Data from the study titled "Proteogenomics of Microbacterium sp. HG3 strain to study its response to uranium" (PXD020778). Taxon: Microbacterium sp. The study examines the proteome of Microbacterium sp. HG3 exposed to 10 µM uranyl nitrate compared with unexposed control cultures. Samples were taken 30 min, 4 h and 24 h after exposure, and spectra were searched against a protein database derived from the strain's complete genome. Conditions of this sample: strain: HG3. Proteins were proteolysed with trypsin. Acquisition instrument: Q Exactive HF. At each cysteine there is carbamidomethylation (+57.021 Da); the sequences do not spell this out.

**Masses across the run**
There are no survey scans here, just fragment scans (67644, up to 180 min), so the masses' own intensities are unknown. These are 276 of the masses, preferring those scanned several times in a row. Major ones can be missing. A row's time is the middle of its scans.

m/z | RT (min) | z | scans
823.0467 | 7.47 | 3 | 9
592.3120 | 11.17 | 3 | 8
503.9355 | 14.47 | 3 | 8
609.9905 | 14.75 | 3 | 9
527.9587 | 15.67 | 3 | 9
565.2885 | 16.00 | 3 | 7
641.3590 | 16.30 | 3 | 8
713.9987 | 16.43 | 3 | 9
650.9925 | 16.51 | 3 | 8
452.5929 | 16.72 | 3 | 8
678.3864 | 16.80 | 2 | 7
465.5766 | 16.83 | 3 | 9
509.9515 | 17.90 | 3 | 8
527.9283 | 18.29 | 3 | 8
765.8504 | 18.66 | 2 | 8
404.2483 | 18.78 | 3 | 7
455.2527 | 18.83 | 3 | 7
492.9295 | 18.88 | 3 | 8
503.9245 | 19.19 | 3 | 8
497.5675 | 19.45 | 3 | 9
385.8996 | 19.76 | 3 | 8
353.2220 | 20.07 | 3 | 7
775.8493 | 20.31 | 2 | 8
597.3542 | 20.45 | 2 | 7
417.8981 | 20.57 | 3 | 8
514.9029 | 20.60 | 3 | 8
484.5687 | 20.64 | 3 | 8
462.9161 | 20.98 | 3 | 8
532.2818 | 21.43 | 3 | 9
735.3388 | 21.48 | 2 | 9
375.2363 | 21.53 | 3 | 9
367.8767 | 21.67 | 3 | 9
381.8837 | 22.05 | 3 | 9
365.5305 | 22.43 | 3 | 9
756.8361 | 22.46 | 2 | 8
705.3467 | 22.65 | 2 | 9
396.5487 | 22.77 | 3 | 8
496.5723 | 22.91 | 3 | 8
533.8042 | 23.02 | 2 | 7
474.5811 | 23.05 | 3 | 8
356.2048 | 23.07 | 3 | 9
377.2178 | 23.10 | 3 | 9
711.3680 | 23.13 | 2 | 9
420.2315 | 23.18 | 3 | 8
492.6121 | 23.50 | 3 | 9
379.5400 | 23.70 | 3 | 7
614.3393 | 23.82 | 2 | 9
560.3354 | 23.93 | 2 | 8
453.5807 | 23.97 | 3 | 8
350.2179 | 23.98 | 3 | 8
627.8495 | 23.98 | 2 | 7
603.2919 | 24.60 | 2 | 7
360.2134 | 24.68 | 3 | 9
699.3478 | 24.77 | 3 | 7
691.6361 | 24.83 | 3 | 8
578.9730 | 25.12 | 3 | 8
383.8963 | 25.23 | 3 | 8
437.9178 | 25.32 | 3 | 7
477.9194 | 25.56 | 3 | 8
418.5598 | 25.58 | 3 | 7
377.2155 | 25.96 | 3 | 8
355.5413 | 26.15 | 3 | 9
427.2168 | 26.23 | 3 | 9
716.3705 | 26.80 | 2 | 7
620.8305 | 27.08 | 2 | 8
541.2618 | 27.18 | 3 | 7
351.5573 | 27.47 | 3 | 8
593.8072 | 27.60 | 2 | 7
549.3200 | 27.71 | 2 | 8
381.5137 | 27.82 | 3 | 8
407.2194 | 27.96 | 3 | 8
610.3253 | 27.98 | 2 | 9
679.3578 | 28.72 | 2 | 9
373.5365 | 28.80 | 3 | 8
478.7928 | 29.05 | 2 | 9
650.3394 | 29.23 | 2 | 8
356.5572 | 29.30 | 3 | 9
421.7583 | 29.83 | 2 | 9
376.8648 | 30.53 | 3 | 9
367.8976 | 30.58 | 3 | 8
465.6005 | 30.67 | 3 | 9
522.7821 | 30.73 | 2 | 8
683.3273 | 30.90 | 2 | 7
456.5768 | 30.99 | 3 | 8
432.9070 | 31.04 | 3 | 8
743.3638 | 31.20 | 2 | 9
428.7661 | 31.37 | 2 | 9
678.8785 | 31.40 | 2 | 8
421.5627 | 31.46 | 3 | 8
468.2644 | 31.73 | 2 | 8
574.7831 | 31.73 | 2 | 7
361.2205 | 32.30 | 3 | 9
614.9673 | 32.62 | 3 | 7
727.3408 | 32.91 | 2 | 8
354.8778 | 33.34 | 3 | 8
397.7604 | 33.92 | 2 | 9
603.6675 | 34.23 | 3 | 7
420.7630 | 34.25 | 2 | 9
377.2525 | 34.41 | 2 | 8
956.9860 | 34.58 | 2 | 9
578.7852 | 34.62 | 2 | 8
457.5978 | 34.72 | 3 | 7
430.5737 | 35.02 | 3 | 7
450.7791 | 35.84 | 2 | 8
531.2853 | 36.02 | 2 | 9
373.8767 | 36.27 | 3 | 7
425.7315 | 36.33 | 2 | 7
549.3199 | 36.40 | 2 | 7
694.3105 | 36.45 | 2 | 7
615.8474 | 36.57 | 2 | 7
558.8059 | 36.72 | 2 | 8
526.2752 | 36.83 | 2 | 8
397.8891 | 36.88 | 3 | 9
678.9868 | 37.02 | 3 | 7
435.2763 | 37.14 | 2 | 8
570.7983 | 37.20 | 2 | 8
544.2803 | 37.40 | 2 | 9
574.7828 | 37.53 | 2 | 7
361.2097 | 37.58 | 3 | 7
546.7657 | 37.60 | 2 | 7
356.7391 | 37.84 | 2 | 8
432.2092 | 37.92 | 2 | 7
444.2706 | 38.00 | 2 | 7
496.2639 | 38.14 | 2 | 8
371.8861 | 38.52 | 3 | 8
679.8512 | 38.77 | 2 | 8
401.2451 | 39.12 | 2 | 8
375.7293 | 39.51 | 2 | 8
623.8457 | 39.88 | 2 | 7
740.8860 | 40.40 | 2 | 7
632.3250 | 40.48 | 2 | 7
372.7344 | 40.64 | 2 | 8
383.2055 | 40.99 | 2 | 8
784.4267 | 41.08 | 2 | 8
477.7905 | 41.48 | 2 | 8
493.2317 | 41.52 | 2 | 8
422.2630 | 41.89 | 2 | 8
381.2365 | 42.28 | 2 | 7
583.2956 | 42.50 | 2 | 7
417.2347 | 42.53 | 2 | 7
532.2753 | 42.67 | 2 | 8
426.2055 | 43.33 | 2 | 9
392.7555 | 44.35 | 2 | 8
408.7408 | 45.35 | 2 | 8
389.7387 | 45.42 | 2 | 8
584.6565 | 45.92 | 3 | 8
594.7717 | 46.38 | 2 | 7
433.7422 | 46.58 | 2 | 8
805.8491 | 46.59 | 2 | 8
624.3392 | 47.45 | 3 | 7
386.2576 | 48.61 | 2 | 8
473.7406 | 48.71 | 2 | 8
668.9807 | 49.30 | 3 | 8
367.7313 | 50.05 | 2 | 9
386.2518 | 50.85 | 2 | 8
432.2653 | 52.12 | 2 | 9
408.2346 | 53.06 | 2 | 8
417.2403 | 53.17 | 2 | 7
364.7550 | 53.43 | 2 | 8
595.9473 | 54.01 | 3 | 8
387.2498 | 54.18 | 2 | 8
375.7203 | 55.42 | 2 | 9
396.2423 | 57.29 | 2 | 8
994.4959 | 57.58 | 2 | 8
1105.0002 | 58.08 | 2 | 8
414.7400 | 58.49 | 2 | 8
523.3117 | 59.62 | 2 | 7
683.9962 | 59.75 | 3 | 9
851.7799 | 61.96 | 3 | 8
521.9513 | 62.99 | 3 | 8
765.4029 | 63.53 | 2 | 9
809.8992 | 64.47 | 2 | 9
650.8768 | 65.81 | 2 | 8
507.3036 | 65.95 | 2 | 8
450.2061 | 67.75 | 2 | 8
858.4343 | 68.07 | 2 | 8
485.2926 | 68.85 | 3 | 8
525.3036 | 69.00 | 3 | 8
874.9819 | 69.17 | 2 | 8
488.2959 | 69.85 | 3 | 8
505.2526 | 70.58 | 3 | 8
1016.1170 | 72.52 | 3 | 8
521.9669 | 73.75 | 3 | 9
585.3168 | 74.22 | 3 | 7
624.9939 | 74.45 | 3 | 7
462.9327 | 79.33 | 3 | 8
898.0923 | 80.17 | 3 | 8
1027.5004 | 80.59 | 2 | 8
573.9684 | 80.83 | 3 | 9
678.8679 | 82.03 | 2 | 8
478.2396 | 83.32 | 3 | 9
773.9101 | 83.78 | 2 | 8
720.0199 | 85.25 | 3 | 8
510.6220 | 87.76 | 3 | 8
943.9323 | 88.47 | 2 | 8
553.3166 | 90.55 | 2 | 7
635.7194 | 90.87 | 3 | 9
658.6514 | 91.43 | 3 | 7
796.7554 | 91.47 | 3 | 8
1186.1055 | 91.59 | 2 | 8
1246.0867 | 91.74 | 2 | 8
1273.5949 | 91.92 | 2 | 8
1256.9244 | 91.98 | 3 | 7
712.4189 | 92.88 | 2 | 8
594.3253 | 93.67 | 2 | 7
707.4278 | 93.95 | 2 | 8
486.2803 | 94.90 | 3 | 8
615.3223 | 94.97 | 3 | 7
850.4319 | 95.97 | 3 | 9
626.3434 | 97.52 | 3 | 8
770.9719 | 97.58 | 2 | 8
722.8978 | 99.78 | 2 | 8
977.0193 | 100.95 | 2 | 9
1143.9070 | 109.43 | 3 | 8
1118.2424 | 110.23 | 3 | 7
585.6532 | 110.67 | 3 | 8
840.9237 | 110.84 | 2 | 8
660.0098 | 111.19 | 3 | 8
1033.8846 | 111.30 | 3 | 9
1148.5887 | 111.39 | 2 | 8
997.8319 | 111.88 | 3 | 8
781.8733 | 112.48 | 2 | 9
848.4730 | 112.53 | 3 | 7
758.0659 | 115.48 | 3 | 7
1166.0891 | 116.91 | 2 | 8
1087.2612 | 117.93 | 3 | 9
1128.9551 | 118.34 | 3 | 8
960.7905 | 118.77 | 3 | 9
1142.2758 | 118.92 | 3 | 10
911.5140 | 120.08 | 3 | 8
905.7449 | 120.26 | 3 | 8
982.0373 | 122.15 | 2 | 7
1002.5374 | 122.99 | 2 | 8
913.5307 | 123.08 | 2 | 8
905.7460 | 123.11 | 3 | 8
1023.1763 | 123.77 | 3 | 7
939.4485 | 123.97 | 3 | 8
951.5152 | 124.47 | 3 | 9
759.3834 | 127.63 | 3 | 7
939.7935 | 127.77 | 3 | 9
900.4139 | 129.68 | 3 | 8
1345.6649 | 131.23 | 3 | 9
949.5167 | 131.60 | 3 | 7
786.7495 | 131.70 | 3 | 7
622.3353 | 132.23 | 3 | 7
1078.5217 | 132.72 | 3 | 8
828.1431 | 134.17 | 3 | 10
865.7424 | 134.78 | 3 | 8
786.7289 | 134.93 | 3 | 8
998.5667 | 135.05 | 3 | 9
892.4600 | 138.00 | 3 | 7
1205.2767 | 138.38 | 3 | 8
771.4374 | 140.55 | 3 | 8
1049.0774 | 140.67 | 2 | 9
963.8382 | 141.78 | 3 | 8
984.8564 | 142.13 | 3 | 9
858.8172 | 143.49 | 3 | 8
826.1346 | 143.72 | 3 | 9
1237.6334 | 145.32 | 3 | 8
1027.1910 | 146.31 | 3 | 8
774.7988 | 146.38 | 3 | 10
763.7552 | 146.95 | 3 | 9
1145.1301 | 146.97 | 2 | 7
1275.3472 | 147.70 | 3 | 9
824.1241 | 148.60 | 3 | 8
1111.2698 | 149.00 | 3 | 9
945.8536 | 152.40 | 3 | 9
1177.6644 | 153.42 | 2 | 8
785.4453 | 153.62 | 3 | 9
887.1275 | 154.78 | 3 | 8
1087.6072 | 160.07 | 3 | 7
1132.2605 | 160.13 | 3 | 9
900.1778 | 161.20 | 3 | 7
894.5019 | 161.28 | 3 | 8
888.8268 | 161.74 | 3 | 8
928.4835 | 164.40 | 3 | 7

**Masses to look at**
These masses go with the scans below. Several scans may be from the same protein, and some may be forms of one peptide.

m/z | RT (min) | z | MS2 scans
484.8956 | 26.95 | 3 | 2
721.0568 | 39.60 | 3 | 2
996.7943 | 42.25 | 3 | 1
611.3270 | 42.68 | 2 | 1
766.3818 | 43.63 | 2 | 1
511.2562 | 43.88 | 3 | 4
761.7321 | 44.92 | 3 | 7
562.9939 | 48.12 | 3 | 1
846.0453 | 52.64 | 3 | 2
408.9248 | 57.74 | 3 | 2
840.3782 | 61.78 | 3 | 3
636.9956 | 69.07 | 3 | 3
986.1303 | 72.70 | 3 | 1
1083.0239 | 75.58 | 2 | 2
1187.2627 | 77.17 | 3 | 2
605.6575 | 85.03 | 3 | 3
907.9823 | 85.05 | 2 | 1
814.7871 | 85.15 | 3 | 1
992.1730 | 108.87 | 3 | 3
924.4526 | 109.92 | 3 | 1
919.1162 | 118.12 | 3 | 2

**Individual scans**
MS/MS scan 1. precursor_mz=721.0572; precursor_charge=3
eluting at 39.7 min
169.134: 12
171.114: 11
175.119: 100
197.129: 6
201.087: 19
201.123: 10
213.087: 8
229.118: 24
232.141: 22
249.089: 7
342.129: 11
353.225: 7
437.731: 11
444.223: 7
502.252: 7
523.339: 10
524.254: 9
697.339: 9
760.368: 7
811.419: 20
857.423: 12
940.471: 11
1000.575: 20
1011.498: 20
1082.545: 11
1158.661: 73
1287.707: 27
Peak annotations: int(PV-CO) = 169.134, b_2 = 171.114, y_1 = 175.119, int(PV) = 197.129, int(LD-CO) = 201.123, int(LD) = 229.118, int(DEP) = 342.129, y_7(2+) = 437.731, y_8(2+) = 502.252, b_5 = 523.339, y_4 = 524.254, y_6-NH3 = 760.368, y_7-NH3 = 857.423, b_11 = 1158.661, b_12 = 1287.707
Rank 1: VAPVRPPVNLDEPPRYGER (highly likely)

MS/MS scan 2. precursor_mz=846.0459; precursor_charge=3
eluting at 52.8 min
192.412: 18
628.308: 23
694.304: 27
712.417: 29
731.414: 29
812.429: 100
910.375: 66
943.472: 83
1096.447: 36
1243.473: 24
Peak annotations: b_6 = 628.308, y_5 = 694.304, b_8 = 812.429, y_7 = 910.375, b_9 = 943.472, y_8 = 1096.447, y_9 = 1243.473
Rank 1: RPTSGELAMYSVM[+15.9949]WSEHCSYK selected as M+1 (more likely than not); RPTSGELAMYSVMW[+15.9949]SEHCSYK selected as M+1 (less likely)
Localization is not certain.

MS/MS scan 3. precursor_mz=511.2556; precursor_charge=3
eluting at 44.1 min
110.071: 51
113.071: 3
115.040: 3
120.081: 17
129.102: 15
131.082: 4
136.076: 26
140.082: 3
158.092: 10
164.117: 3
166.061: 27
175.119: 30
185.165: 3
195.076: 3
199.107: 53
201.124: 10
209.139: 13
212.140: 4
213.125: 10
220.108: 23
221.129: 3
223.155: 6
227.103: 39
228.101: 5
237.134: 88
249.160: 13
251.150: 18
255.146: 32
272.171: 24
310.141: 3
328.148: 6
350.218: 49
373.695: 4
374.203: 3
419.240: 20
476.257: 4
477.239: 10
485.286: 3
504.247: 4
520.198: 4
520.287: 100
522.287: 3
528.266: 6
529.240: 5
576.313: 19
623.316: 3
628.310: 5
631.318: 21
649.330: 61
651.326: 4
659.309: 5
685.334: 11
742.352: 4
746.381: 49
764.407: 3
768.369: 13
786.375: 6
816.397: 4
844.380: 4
Peak annotations: Imm-H = 110.071, Imm-F = 120.081, Imm-Y = 136.076, y_1-NH3 = 158.092, y_1 = 175.119, int(TP) = 199.107, a_2 = 209.139, int(HL-CO) = 223.155, int(PE) = 227.103, b_2 = 237.134, int(HL) = 251.150, y_2-NH3 = 255.146, y_2 = 272.171, int(TPE-H2O) = 310.141, int(TPE) = 328.148, b_3 = 350.218, y_6(2+) = 373.695, y_3 = 419.240, y_4 = 520.287, int(HLYD) = 529.240, b_5 = 628.310, y_5-H2O = 631.318, y_5 = 649.330, b_6 = 685.334, y_6 = 746.381, b_7-H2O = 768.369, b_7 = 786.375
Rank 1: VHLYDGTPETFPR (almost certain)
Probably co-isolated: RGGAWMNAIVSQSR/3 at m/z 511.60, with y_4 = 477.239, b_5 = 528.266, y_5 = 576.313, b_6 = 659.309

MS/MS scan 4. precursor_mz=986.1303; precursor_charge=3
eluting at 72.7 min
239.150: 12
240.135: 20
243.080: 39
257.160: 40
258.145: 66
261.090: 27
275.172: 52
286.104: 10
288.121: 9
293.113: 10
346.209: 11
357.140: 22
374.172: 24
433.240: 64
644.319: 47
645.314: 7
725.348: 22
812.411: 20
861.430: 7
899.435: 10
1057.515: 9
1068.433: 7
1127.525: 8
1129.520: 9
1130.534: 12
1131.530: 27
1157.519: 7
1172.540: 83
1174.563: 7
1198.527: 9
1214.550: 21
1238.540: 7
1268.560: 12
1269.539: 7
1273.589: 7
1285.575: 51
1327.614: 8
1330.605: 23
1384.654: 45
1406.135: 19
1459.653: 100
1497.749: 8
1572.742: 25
Peak annotations: b_2-H2O = 243.080, y_2-H2O = 257.160, y_2-NH3 = 258.145, b_2 = 261.090, y_2 = 275.172, int(TGE) = 288.121, int(YE) = 293.113, y_3 = 346.209, b_3 = 374.172, y_4 = 433.240, b_5 = 644.319, y_6 = 725.348, b_7 = 812.411, b_8 = 899.435, b_10 = 1057.515, y_9 = 1127.525, b_11 = 1172.540, y_10 = 1214.550, y_11-NH3 = 1268.560, b_12 = 1273.589, y_11 = 1285.575, b_13 = 1330.605, y_12 = 1384.654, b_14 = 1459.653, y_13 = 1497.749, b_15 = 1572.742
Rank 1: [+42.0106]-SMLNRPASGTDTGEIVASMRDYESAQK (almost certain)

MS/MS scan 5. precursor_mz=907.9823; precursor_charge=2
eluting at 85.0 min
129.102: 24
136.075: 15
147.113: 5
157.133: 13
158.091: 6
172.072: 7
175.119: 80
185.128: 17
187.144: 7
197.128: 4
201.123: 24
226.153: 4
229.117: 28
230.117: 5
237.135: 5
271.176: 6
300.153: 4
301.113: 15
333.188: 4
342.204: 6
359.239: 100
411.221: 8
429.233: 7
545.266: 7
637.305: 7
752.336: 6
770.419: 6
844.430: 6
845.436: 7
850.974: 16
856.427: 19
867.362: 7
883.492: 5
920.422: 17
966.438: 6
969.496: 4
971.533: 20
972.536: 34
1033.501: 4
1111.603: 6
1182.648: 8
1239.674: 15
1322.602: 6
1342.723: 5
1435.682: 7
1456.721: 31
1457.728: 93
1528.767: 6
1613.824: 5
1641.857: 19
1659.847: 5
Peak annotations: int(AL-CO) = 157.133, y_1-NH3 = 158.091, y_1 = 175.119, int(AL) = 185.128, int(PV) = 197.128, a_2 = 201.123, b_2 = 229.117, y_2-NH3 = 271.176, int(DAL) = 300.153, b_3 = 342.204, y_3 = 359.239, b_4-H2O = 411.221, b_4 = 429.233, b_8 = 844.430, b_8 iso1 = 845.436, y_9 = 971.533, b_11 = 1111.603, b_14 = 1456.721
Rank 1: DIISMGARPVAVMDALR (highly likely)

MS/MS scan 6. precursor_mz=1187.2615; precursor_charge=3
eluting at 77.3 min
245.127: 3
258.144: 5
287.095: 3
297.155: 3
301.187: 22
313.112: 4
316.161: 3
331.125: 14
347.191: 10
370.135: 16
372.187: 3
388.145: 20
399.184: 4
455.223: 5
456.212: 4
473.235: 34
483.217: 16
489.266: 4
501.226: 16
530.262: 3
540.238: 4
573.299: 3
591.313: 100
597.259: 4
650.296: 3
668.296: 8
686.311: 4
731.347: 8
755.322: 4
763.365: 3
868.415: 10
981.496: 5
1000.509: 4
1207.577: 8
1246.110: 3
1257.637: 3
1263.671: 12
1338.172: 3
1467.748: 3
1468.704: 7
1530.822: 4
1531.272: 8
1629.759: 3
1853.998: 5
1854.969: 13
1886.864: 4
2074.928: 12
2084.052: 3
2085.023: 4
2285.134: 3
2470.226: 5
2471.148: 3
Peak annotations: int(PF) = 245.127, y_2-H2O = 258.144, b_4-H2O = 313.112, b_4 = 331.125, y_3 = 347.191, b_5-H2O = 370.135, b_5 = 388.145, a_6 = 473.235, b_6-H2O = 483.217, b_6 = 501.226, b_7-H2O = 540.238, y_5-H2O = 573.299, y_5 = 591.313, b_8-H2O = 597.259, b_9-H2O = 668.296, b_9 = 686.311, b_10-H2O = 755.322, y_7 = 763.365, b_11-H2O = 868.415, b_12-H2O = 981.496, y_12 = 1257.637, y_18 = 1853.998, b_25-H2O = 2285.134
Rank 1: TGGDGIGGASILASDTFADGGPTKRPAVQVGDPFAEK (highly likely)

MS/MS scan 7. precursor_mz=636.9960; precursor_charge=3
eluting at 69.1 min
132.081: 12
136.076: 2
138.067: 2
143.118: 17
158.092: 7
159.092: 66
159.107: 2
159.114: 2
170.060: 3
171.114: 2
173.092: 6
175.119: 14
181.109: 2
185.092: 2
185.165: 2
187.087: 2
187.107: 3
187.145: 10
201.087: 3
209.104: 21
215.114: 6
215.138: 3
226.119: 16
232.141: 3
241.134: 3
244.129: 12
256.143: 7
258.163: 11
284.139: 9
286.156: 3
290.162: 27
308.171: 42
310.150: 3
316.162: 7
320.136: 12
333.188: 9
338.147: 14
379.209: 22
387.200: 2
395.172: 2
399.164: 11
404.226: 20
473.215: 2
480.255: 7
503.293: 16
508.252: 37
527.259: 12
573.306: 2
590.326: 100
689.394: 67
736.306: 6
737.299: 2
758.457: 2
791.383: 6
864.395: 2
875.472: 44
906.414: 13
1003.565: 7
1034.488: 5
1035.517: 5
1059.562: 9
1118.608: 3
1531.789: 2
Peak annotations: a_2 = 143.118, y_1-NH3 = 158.092, Imm-W = 159.092, int(VS-CO) = 159.114, b_2 = 171.114, int(AT) = 173.092, y_1 = 175.119, int(HA-CO) = 181.109, int(VS) = 187.107, int(AE) = 201.087, int(HA) = 209.104, y_2-NH3 = 215.114, y_2 = 232.141, int(DK) = 244.129, int(PW-CO) = 256.143, int(WV-CO) = 258.163, int(PW) = 284.139, int(WV) = 286.156, b_3-H2O = 290.162, b_3 = 308.171, y_3-NH3 = 316.162, int(HAE-H2O) = 320.136, y_3 = 333.188, int(HAE) = 338.147, b_4 = 379.209, y_4-NH3 = 387.200, int(PWD) = 399.164, y_4 = 404.226, a_5 = 480.255, y_5 = 503.293, b_5 = 508.252, int(PWDK) = 527.259, y_6-NH3 = 573.306, y_6 = 590.326, y_7 = 689.394, b_7 = 791.383, y_8 = 875.472, b_8 = 906.414, y_9 = 1003.565
Rank 1: GIHAEPWDKWVSVATGR (almost certain)

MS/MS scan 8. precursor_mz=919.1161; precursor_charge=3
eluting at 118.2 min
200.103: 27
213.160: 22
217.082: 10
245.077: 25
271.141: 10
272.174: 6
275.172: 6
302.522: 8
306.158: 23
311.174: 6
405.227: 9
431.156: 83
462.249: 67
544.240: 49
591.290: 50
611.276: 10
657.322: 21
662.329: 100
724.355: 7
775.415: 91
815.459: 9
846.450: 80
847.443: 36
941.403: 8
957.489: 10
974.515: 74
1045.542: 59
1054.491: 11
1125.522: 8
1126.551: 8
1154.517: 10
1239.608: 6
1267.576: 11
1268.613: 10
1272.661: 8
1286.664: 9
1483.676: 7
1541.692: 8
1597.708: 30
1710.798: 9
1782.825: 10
Peak annotations: int(AQ) = 200.103, a_2 = 217.082, b_2 = 245.077, int(AQA) = 271.141, y_2 = 306.158, y_3 = 405.227, b_3 = 431.156, y_4 = 462.249, b_4 = 544.240, y_5 = 591.290, b_5 = 657.322, y_6 = 662.329, y_7 = 775.415, y_8 = 846.450, y_9-NH3 = 957.489, y_9 = 974.515, y_10 = 1045.542, b_10 = 1154.517, a_11 = 1239.608, b_11 = 1267.576, y_13 = 1272.661, b_13 = 1483.676, b_15 = 1597.708, b_16 = 1710.798
Rank 1: DEWLISSAHDLSEGGLAQALAEGVMR (almost certain)

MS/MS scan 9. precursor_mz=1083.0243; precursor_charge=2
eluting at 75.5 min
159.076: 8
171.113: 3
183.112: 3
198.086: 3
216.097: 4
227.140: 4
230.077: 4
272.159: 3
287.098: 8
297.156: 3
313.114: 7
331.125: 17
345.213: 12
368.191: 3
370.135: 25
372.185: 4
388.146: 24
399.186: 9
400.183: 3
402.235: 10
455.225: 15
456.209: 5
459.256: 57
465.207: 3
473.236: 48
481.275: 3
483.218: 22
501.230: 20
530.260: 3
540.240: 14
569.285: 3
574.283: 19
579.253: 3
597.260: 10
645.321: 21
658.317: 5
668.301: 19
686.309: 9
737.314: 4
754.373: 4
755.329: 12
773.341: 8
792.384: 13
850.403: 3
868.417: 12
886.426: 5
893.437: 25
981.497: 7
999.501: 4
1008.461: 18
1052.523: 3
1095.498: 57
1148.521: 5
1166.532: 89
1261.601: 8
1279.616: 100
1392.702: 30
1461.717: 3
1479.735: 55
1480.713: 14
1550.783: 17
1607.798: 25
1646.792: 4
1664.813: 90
Compared with scan 6, this peptide measures about 1394.73 Da lighter. The peaks in common include that scan's b_4, b_5, b_6 and b_9.
Peak annotations: b_2 = 159.076, int(GI) = 171.113, b_3-H2O = 198.086, b_3 = 216.097, int(GGD) = 230.077, int(ASI) = 272.159, int(GGDG) = 287.098, b_4-H2O = 313.114, b_4 = 331.125, y_3 = 345.213, b_5-H2O = 370.135, b_5 = 388.146, y_4 = 402.235, y_5 = 459.256, a_6 = 473.236, b_6-H2O = 483.218, b_6 = 501.230, b_7-H2O = 540.240, y_6 = 574.283, b_8-H2O = 597.260, y_7 = 645.321, a_9 = 658.317, b_9-H2O = 668.301, b_9 = 686.309, b_10-H2O = 755.329, b_10 = 773.341, y_8 = 792.384, b_11-H2O = 868.417, b_11 = 886.426, y_9 = 893.437, b_12-H2O = 981.497, b_12 = 999.501, y_10 = 1008.461, y_11 = 1095.498, y_12-H2O = 1148.521, y_12 = 1166.532, y_13-H2O = 1261.601, y_13 = 1279.616, y_14 = 1392.702, y_15-H2O = 1461.717, y_15 = 1479.735, y_16 = 1550.783, y_17 = 1607.798, y_18-H2O = 1646.792, y_18 = 1664.813
Rank 1: TGGDGIGGASILASDTFADGGPTK (almost certain)

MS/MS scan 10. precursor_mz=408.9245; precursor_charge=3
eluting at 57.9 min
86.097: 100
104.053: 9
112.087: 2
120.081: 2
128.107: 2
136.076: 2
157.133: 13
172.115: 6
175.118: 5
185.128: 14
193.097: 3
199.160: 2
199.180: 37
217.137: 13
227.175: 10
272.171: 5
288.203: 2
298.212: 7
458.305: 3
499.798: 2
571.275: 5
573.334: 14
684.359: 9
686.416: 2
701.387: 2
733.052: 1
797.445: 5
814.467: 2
Peak annotations: Imm-L/I = 86.097, Imm-R-NH3 = 112.087, int(LA-CO) = 157.133, y_1 = 175.118, int(LA) = 185.128, a_2 = 199.180, b_2 = 227.175, y_2 = 272.171, b_3 = 298.212, y_8(2+) = 499.798, y_4-NH3 = 571.275, y_5-NH3 = 684.359, y_5 = 701.387, y_6-NH3 = 797.445, y_6 = 814.467
Rank 1: LLALLICRPR (almost certain)

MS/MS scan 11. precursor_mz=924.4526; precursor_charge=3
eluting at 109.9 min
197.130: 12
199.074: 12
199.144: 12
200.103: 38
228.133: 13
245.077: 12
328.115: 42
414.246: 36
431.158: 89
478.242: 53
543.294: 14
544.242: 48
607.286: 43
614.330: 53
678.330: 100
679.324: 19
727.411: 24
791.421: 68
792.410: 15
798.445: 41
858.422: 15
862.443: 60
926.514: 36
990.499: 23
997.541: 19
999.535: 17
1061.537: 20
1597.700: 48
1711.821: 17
Compared with scan 8, the neutral mass is about 16.01 Da heavier. The peaks in common include that scan's b_2, b_3, b_4 and b_15. Shifted by that mass: scan 8's y_5 to 607.286, y_6 to 678.330, y_7 to 791.421, y_8 to 862.443, y_10 to 1061.537.
Peak annotations: int(AQ) = 200.103, int(GGL) = 228.133, b_2 = 245.077, y_4-CH4SO = 414.246, b_3 = 431.158, y_4 = 478.242, b_4 = 544.242, y_5 = 607.286, y_6 = 678.330, y_7-CH4SO = 727.411, y_7 = 791.421, y_8-CH4SO = 798.445, y_17-NH3(2+) = 858.422, y_8 = 862.443, y_9 = 990.499, y_10-CH4SO = 997.541, y_10 = 1061.537, b_15 = 1597.700
Rank 1: DEWLISSAHDLSEGGLAQALAEGVM[+15.9949]R (highly likely)

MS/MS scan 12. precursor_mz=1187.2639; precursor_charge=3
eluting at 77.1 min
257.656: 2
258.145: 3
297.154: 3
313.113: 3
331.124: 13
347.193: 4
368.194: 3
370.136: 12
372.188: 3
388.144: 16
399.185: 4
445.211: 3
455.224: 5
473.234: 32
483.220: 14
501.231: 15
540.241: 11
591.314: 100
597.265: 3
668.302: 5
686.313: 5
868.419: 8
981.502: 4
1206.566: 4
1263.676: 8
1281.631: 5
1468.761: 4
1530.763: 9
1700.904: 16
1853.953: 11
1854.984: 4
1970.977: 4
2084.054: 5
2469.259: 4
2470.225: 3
Same precursor as scan 6 and at about the same time. Recurring here: that scan's b_4, b_5, b_6, b_9, y_3 and y_5.
Peak annotations: y_2-H2O = 258.145, b_4-H2O = 313.113, b_4 = 331.124, y_3 = 347.193, b_5-H2O = 370.136, b_5 = 388.144, int(PFAE) = 445.211, a_6 = 473.234, b_6-H2O = 483.220, b_6 = 501.231, b_7-H2O = 540.241, y_5 = 591.314, b_8-H2O = 597.265, b_9-H2O = 668.302, b_9 = 686.313, b_11-H2O = 868.419, b_12-H2O = 981.502, y_18 = 1853.953
Rank 1: TGGDGIGGASILASDTFADGGPTKRPAVQVGDPFAEK (about even)

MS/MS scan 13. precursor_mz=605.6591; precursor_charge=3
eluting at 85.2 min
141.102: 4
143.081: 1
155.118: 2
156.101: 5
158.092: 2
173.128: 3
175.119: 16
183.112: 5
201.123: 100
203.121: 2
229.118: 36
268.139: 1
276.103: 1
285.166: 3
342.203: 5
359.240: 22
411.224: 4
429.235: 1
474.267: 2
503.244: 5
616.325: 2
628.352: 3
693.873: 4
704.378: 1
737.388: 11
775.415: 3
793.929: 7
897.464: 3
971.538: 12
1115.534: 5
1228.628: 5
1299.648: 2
Same neutral mass as scan 5, in a different charge state and at about the same time. The peaks in common include scan 5's b_2, b_3, b_4, y_1, y_3 and y_9.
Peak annotations: y_1-NH3 = 158.092, y_1 = 175.119, a_2 = 201.123, b_2 = 229.118, int(SMG) = 276.103, int(GAR) = 285.166, b_3 = 342.203, y_3 = 359.240, b_4-H2O = 411.224, b_4 = 429.235, y_4 = 474.267, y_12(2+) = 628.352, y_13(2+) = 693.873, y_6 = 704.378, y_14(2+) = 737.388, y_7 = 775.415, y_15(2+) = 793.929, y_9 = 971.538
Rank 1: DIISMGARPVAVMDALR (almost certain)

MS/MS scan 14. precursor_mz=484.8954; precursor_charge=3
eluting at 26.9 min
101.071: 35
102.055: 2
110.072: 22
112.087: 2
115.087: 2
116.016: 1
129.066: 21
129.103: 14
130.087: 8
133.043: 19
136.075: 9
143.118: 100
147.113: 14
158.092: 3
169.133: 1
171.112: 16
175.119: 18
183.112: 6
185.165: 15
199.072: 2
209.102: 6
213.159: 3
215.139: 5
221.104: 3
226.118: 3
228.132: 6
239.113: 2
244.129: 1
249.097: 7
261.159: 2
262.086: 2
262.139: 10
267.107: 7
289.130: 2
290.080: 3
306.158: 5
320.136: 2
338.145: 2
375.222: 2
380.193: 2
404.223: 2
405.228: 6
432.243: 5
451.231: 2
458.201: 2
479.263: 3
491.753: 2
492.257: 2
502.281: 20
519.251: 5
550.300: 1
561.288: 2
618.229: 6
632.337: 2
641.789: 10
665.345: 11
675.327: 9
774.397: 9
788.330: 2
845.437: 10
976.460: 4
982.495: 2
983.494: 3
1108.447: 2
Peak annotations: Imm-E = 102.055, Imm-R-NH3 = 112.087, Imm-C(cam) = 133.043, Imm-Y = 136.075, a_2 = 143.118, y_1-NH3 = 158.092, b_2 = 171.112, y_1 = 175.119, int(CE-CO) = 262.086, y_2-NH3 = 289.130, int(CE) = 290.080, y_2 = 306.158, y_3 = 405.228, int(EGRD) = 458.201, y_4 = 502.281, y_10(2+) = 641.789, y_5 = 665.345, b_7 = 788.330, y_8-NH3 = 976.460
Rank 1: GLCEGRDYPVMR (almost certain)
Probably co-isolated: GAVIEHAVNEGLDK/3 at m/z 484.59, with b_2 = 129.066, y_1 = 147.113, b_3 = 228.132, y_2 = 262.139, y_3 = 375.222, y_4 = 432.243, y_5 = 561.288, y_6 = 675.327, y_7 = 774.397, y_8 = 845.437, y_9 = 982.495

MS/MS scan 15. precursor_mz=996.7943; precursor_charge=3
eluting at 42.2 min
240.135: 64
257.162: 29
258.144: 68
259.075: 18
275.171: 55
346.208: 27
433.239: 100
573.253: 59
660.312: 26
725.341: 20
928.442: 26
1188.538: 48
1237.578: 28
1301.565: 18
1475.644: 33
Against scan 4, this peptide measures about 31.99 Da heavier. The peaks in common include that scan's y_2, y_3, y_4 and y_6.
Peak annotations: y_2-H2O = 257.162, y_2-NH3 = 258.144, b_2-H2O = 259.075, y_2 = 275.171, y_3 = 346.208, y_4 = 433.239, b_5 = 660.312, y_6 = 725.341, b_11 = 1188.538, y_11-CH4SO = 1237.578, y_11 = 1301.565, b_14 = 1475.644
Rank 1: [+42.0106]-SM[+15.9949]LNRPASGTDTGEIVASM[+15.9949]RDYESAQK (highly likely)

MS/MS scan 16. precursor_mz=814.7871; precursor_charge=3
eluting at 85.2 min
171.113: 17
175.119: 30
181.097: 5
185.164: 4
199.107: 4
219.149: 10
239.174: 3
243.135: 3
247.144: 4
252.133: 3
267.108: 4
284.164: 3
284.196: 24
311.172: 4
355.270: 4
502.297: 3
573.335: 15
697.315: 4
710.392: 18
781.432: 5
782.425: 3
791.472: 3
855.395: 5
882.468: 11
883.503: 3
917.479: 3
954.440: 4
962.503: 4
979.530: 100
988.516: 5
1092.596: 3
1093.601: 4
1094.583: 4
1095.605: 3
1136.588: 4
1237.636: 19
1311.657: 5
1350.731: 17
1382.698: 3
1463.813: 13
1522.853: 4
Peak annotations: b_2 = 171.113, y_1 = 175.119, int(PT-H2O) = 181.097, int(PT) = 199.107, y_4-NH3(2+) = 243.135, int(HE) = 267.108, b_3 = 284.196, y_4 = 502.297, y_5 = 573.335, y_6 = 710.392, y_7 = 781.432, b_8 = 791.472, y_8 = 882.468, y_9-NH3 = 962.503, y_9 = 979.530, b_12 = 1237.636, b_13 = 1350.731, b_14 = 1463.813
Rank 1: IGLVSAIHETTDLLPTAHAIVDR (almost certain)

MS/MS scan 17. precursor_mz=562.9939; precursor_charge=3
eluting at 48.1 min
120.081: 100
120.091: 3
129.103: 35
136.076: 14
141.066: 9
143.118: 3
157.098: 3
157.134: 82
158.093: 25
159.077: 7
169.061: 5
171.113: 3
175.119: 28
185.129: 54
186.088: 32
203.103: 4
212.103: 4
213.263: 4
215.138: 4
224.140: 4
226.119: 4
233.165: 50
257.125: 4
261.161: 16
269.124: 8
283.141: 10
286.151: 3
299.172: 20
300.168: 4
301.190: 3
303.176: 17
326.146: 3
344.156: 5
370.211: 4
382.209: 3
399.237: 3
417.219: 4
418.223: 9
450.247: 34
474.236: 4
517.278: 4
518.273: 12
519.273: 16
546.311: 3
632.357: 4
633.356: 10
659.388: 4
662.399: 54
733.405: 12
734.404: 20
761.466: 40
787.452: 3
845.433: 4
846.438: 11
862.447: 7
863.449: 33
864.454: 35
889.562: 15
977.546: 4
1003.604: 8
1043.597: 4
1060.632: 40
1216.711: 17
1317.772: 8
Peak annotations: Imm-F = 120.081, int(GV-CO) = 129.103, int(TG-H2O) = 141.066, int(GV) = 157.098, a_2 = 157.134, y_1-NH3 = 158.093, int(TG) = 159.077, y_1 = 175.119, b_2 = 185.129, int(AN) = 186.088, int(LF-CO) = 233.165, int(ANA) = 257.125, int(LF) = 261.161, y_3-NH3 = 286.151, b_3 = 299.172, int(GNK) = 300.168, y_3 = 303.176, int(NATG) = 344.156, b_4 = 370.211, int(VGNK) = 399.237, y_4 = 450.247, y_5-NH3 = 546.311, y_13(2+) = 659.388, y_6 = 662.399, y_7 = 761.466, y_16(2+) = 787.452, y_8 = 889.562, y_9 = 1003.604, y_10-NH3 = 1043.597, y_10 = 1060.632, y_12 = 1216.711, y_13 = 1317.772
Rank 1: LANATGVGNKVVLFGAR (almost certain)

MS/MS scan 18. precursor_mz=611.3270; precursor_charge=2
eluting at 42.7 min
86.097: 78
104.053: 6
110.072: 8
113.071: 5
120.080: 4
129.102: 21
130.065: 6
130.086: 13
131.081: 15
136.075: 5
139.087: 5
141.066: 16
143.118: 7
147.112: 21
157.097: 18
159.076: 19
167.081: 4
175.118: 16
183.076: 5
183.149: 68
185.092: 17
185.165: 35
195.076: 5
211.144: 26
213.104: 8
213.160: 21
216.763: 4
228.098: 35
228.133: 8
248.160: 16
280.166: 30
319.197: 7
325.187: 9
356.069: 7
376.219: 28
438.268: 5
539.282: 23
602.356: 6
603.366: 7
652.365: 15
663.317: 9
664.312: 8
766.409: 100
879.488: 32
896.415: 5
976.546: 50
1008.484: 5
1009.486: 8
Peak annotations: Imm-L/I = 86.097, y_1-H2O = 129.102, y_1-NH3 = 130.086, a_2 = 131.081, Imm-Y = 136.075, b_2-H2O = 141.066, y_1 = 147.112, int(SP-CO) = 157.097, b_2 = 159.076, int(SP-H2O) = 167.081, int(PI-CO) = 183.149, int(SP) = 185.092, int(PI) = 211.144, b_3-H2O = 228.098, int(IN) = 228.133, y_2 = 248.160, y_3 = 319.197, int(PIN) = 325.187, y_4 = 376.219, int(PINL) = 438.268, y_5 = 539.282, y_6 = 652.365, y_7 = 766.409, y_8 = 879.488, y_9 = 976.546
Rank 1: ASSPINLYGATK (almost certain)

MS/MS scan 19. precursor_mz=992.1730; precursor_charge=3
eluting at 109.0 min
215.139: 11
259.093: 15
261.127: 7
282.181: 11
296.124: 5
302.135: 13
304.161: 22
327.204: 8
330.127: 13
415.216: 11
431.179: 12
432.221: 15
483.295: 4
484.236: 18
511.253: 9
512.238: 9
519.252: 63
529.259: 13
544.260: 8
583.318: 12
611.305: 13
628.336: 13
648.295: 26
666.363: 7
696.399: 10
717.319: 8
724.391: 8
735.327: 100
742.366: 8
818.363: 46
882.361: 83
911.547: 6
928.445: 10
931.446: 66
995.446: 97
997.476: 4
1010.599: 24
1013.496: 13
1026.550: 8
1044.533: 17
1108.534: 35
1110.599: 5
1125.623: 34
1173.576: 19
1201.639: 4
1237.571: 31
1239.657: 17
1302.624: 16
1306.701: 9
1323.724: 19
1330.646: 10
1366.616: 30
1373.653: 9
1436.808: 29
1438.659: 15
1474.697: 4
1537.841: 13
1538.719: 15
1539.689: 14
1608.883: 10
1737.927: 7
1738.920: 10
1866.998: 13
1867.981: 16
Peak annotations: int(TL) = 215.139, int(EE) = 259.093, int(LM[+15.9949]) = 261.127, b_3-H2O = 282.181, int(TAE) = 302.135, y_2 = 304.161, int(NVL) = 327.204, int(AEE) = 330.127, b_4 = 415.216, int(TAEE) = 431.179, y_3 = 432.221, b_5-H2O = 511.253, b_5-NH3 = 512.238, y_4 = 519.252, b_5 = 529.259, b_6-NH3 = 611.305, b_6 = 628.336, y_5 = 648.295, y_6-H2O = 717.319, b_7-NH3 = 724.391, y_6 = 735.327, y_7-CH4SO = 818.363, y_7 = 882.361, y_8-CH4SO = 931.446, y_8 = 995.446, b_9 = 1010.599, y_9-CH4SO = 1044.533, y_9 = 1108.534, b_10 = 1125.623, y_10-CH4SO = 1173.576, y_10 = 1237.571, y_11-CH4SO = 1302.624, b_12-NH3 = 1306.701, b_12 = 1323.724, y_11 = 1366.616, y_12-CH4SO = 1373.653, b_13 = 1436.808, y_13-CH4SO = 1474.697, b_14 = 1537.841, b_15 = 1608.883, b_16 = 1737.927, b_16 iso1 = 1738.920, b_17 = 1866.998
Rank 1: VSLDNVLLRDPTLTAEEILM[+15.9949]SESQER (almost certain)

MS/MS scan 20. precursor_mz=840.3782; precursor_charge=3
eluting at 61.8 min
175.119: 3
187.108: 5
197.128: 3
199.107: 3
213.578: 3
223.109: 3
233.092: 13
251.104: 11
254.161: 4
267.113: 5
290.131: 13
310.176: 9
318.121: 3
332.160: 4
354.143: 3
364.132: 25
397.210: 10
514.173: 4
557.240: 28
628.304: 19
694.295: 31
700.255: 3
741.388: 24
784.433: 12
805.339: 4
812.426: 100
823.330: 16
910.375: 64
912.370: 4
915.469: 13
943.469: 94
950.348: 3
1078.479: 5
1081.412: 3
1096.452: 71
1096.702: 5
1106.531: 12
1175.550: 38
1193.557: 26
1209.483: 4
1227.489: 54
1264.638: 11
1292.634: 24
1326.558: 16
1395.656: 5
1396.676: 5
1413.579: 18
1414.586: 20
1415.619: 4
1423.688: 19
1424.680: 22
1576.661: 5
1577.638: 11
Peak annotations: int(SV) = 187.108, y_3(2+) = 199.107, int(YS-CO) = 223.109, int(YS-H2O) = 233.092, int(YS) = 251.104, b_2 = 254.161, y_2 = 310.176, int(SEH) = 354.143, y_3 = 397.210, int(SEHC) = 514.173, y_4 = 557.240, b_6 = 628.304, y_5 = 694.295, b_7 = 741.388, a_8 = 784.433, y_6-H2O = 805.339, b_8 = 812.426, y_6 = 823.330, y_7 = 910.375, a_9 = 915.469, b_9 = 943.469, y_8 = 1096.452, b_10 = 1106.531, b_11-H2O = 1175.550, b_11 = 1193.557, y_9-H2O = 1209.483, y_9 = 1227.489, a_12 = 1264.638, b_12 = 1292.634, y_10 = 1326.558, y_11 = 1413.579, y_11 iso1 = 1414.586, b_13 = 1423.688, b_13 iso1 = 1424.680, y_12 = 1576.661
Rank 1: RPTSGELAMYSVMWSEHCSYK (almost certain)

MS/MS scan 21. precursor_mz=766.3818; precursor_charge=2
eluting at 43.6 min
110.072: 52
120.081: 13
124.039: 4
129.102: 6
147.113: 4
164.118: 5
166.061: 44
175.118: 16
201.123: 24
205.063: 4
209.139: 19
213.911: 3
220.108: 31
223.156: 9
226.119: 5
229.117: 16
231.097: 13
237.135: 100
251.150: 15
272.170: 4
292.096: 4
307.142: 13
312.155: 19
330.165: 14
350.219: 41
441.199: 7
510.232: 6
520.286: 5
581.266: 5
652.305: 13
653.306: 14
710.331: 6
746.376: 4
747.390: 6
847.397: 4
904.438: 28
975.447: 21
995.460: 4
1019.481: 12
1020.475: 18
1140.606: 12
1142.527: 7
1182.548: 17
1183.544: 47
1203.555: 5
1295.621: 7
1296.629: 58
Same neutral mass as scan 3, in a different charge state. The peaks in common include scan 3's b_2, b_3, y_1, y_2, y_4 and y_6.
Peak annotations: Imm-H = 110.072, Imm-F = 120.081, y_1 = 175.118, a_2 = 209.139, int(HL-CO) = 223.156, int(ET) = 231.097, b_2 = 237.135, int(HL) = 251.150, y_2 = 272.170, b_3 = 350.219, y_4 = 520.286, y_6 = 746.376, y_8 = 904.438, y_9 = 1019.481, y_10 = 1182.548, y_11 = 1295.621
Rank 1: VHLYDGTPETFPR (almost certain)

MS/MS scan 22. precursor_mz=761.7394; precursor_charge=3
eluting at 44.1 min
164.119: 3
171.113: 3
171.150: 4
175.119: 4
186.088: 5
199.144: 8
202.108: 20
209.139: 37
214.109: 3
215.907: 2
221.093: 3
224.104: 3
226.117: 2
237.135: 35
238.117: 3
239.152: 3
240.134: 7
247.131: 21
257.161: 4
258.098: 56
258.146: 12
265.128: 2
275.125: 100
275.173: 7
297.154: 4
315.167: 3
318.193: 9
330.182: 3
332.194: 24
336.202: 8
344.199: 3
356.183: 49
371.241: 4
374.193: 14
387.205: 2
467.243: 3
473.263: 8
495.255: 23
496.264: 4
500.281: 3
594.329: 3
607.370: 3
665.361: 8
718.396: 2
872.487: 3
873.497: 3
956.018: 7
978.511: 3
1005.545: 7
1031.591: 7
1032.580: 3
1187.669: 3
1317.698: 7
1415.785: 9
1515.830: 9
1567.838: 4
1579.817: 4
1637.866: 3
Peak annotations: int(GI) = 171.113, int(VV-CO) = 171.150, int(GQ) = 186.088, int(VV) = 199.144, int(YG) = 221.093, b_4(2+) = 237.135, a_2 = 247.131, y_2-H2O = 257.161, y_2-NH3 = 258.146, b_2 = 275.125, y_2 = 275.173, y_3-NH3 = 315.167, int(VVM) = 330.182, y_3 = 332.194, int(HVV) = 336.202, int(VML) = 344.199, b_3-H2O = 356.183, b_3 = 374.193, int(HVVM) = 467.243, b_4 = 473.263, y_4 = 495.255, y_5 = 594.329, y_6 = 665.361, y_10 = 1031.591
Rank 1: HHVVMLYTDRPGIVAVYGQK (almost certain)

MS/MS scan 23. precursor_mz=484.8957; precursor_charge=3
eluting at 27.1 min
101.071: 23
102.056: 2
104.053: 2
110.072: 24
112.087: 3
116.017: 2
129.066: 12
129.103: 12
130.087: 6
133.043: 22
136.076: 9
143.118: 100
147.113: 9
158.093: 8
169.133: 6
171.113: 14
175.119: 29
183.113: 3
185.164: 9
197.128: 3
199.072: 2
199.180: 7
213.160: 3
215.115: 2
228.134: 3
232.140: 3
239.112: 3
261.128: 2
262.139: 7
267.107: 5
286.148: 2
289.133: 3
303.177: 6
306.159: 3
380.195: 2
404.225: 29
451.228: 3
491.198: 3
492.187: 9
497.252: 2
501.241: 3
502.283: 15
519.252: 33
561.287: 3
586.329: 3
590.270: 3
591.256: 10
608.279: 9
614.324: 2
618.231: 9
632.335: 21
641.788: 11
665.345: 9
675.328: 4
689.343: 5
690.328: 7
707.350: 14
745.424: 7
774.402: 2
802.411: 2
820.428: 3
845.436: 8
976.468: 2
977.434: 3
The same precursor as scan 14 and at about the same time. The peaks in common include that scan's b_2, y_1, y_2, y_4, y_5 and y_10(2+).
Peak annotations: Imm-E = 102.056, Imm-M = 104.053, Imm-R-NH3 = 112.087, Imm-C(cam) = 133.043, Imm-Y = 136.076, a_2 = 143.118, y_1-NH3 = 158.093, b_2 = 171.113, y_1 = 175.119, y_2-NH3 = 289.133, y_2 = 306.159, y_8(2+) = 497.252, y_4 = 502.283, y_10(2+) = 641.788, y_5 = 665.345, y_8-NH3 = 976.468
Rank 1: GLCEGRDYPVMR (almost certain)
Probably co-isolated: QQHDVVIIDTAGR/3 at m/z 484.59, with y_2 = 232.140, y_3 = 303.177, y_4 = 404.225, y_5 = 519.252, b_5 = 608.279, y_6 = 632.335, b_6 = 707.350, y_7 = 745.424, b_7 = 820.428

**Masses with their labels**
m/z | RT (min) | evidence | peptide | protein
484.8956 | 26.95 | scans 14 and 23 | GLCEGRDYPVMR | purL
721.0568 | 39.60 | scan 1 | VAPVRPPVNLDEPPRYGER | General stress protein 17M-like domain-containing protein (A0AAJ5SK05)
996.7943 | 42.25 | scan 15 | [+42.0106]-SM[+15.9949]LNRPASGTDTGEIVASM[+15.9949]RDYESAQK | General stress protein 17M-like domain-containing protein (A0AAJ5SK05)
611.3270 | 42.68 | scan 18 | ASSPINLYGATK | -
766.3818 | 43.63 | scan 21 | VHLYDGTPETFPR | -
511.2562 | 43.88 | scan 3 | VHLYDGTPETFPR | -
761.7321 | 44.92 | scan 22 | HHVVMLYTDRPGIVAVYGQK | -
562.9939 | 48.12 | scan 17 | LANATGVGNKVVLFGAR | purL
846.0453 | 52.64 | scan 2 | RPTSGELAMYSVM[+15.9949]WSEHCSYK selected as M+1 (site uncertain) | purL
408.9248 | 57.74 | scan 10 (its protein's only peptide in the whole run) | LLALLICRPR | DNA alkylation repair protein (A0ACD4B7H3) (rests on one peptide)
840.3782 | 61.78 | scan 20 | RPTSGELAMYSVMWSEHCSYK | purL
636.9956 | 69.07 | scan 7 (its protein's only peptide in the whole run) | GIHAEPWDKWVSVATGR | dTDP-4-dehydrorhamnose reductase (A0AAD3X0S3) (rests on one peptide)
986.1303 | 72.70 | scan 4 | [+42.0106]-SMLNRPASGTDTGEIVASMRDYESAQK | General stress protein 17M-like domain-containing protein (A0AAJ5SK05)
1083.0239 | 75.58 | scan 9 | TGGDGIGGASILASDTFADGGPTK | a variant or close relative of purL
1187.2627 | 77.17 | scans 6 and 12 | TGGDGIGGASILASDTFADGGPTKRPAVQVGDPFAEK | a variant or close relative of purL
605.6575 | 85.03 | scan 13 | DIISMGARPVAVMDALR | purL
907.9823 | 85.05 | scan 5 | DIISMGARPVAVMDALR | purL
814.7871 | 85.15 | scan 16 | IGLVSAIHETTDLLPTAHAIVDR | -
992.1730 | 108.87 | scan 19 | VSLDNVLLRDPTLTAEEILM[+15.9949]SESQER | purL
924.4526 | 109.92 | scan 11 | DEWLISSAHDLSEGGLAQALAEGVM[+15.9949]R | purL
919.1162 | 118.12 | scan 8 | DEWLISSAHDLSEGGLAQALAEGVMR | purL

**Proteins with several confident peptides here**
- Scans 1, 4 and 15: 2 peptides of General stress protein 17M-like domain-containing protein (PWF71_10960, A0AAJ5SK05, Microbacterium maritypicum). These scans cover residues 2-28 and 156-174 of its 241 residues.
- Scans 2, 5, 6, 8, 9, 11, 13, 14, 17, 19, 20 and 23: 8 peptides of Phosphoribosylformylglycinamidine synthase subunit PurL (purL, A0AAJ5VBL7, Microbacterium maritypicum) or of its close relatives. Scan 12 may belong here too.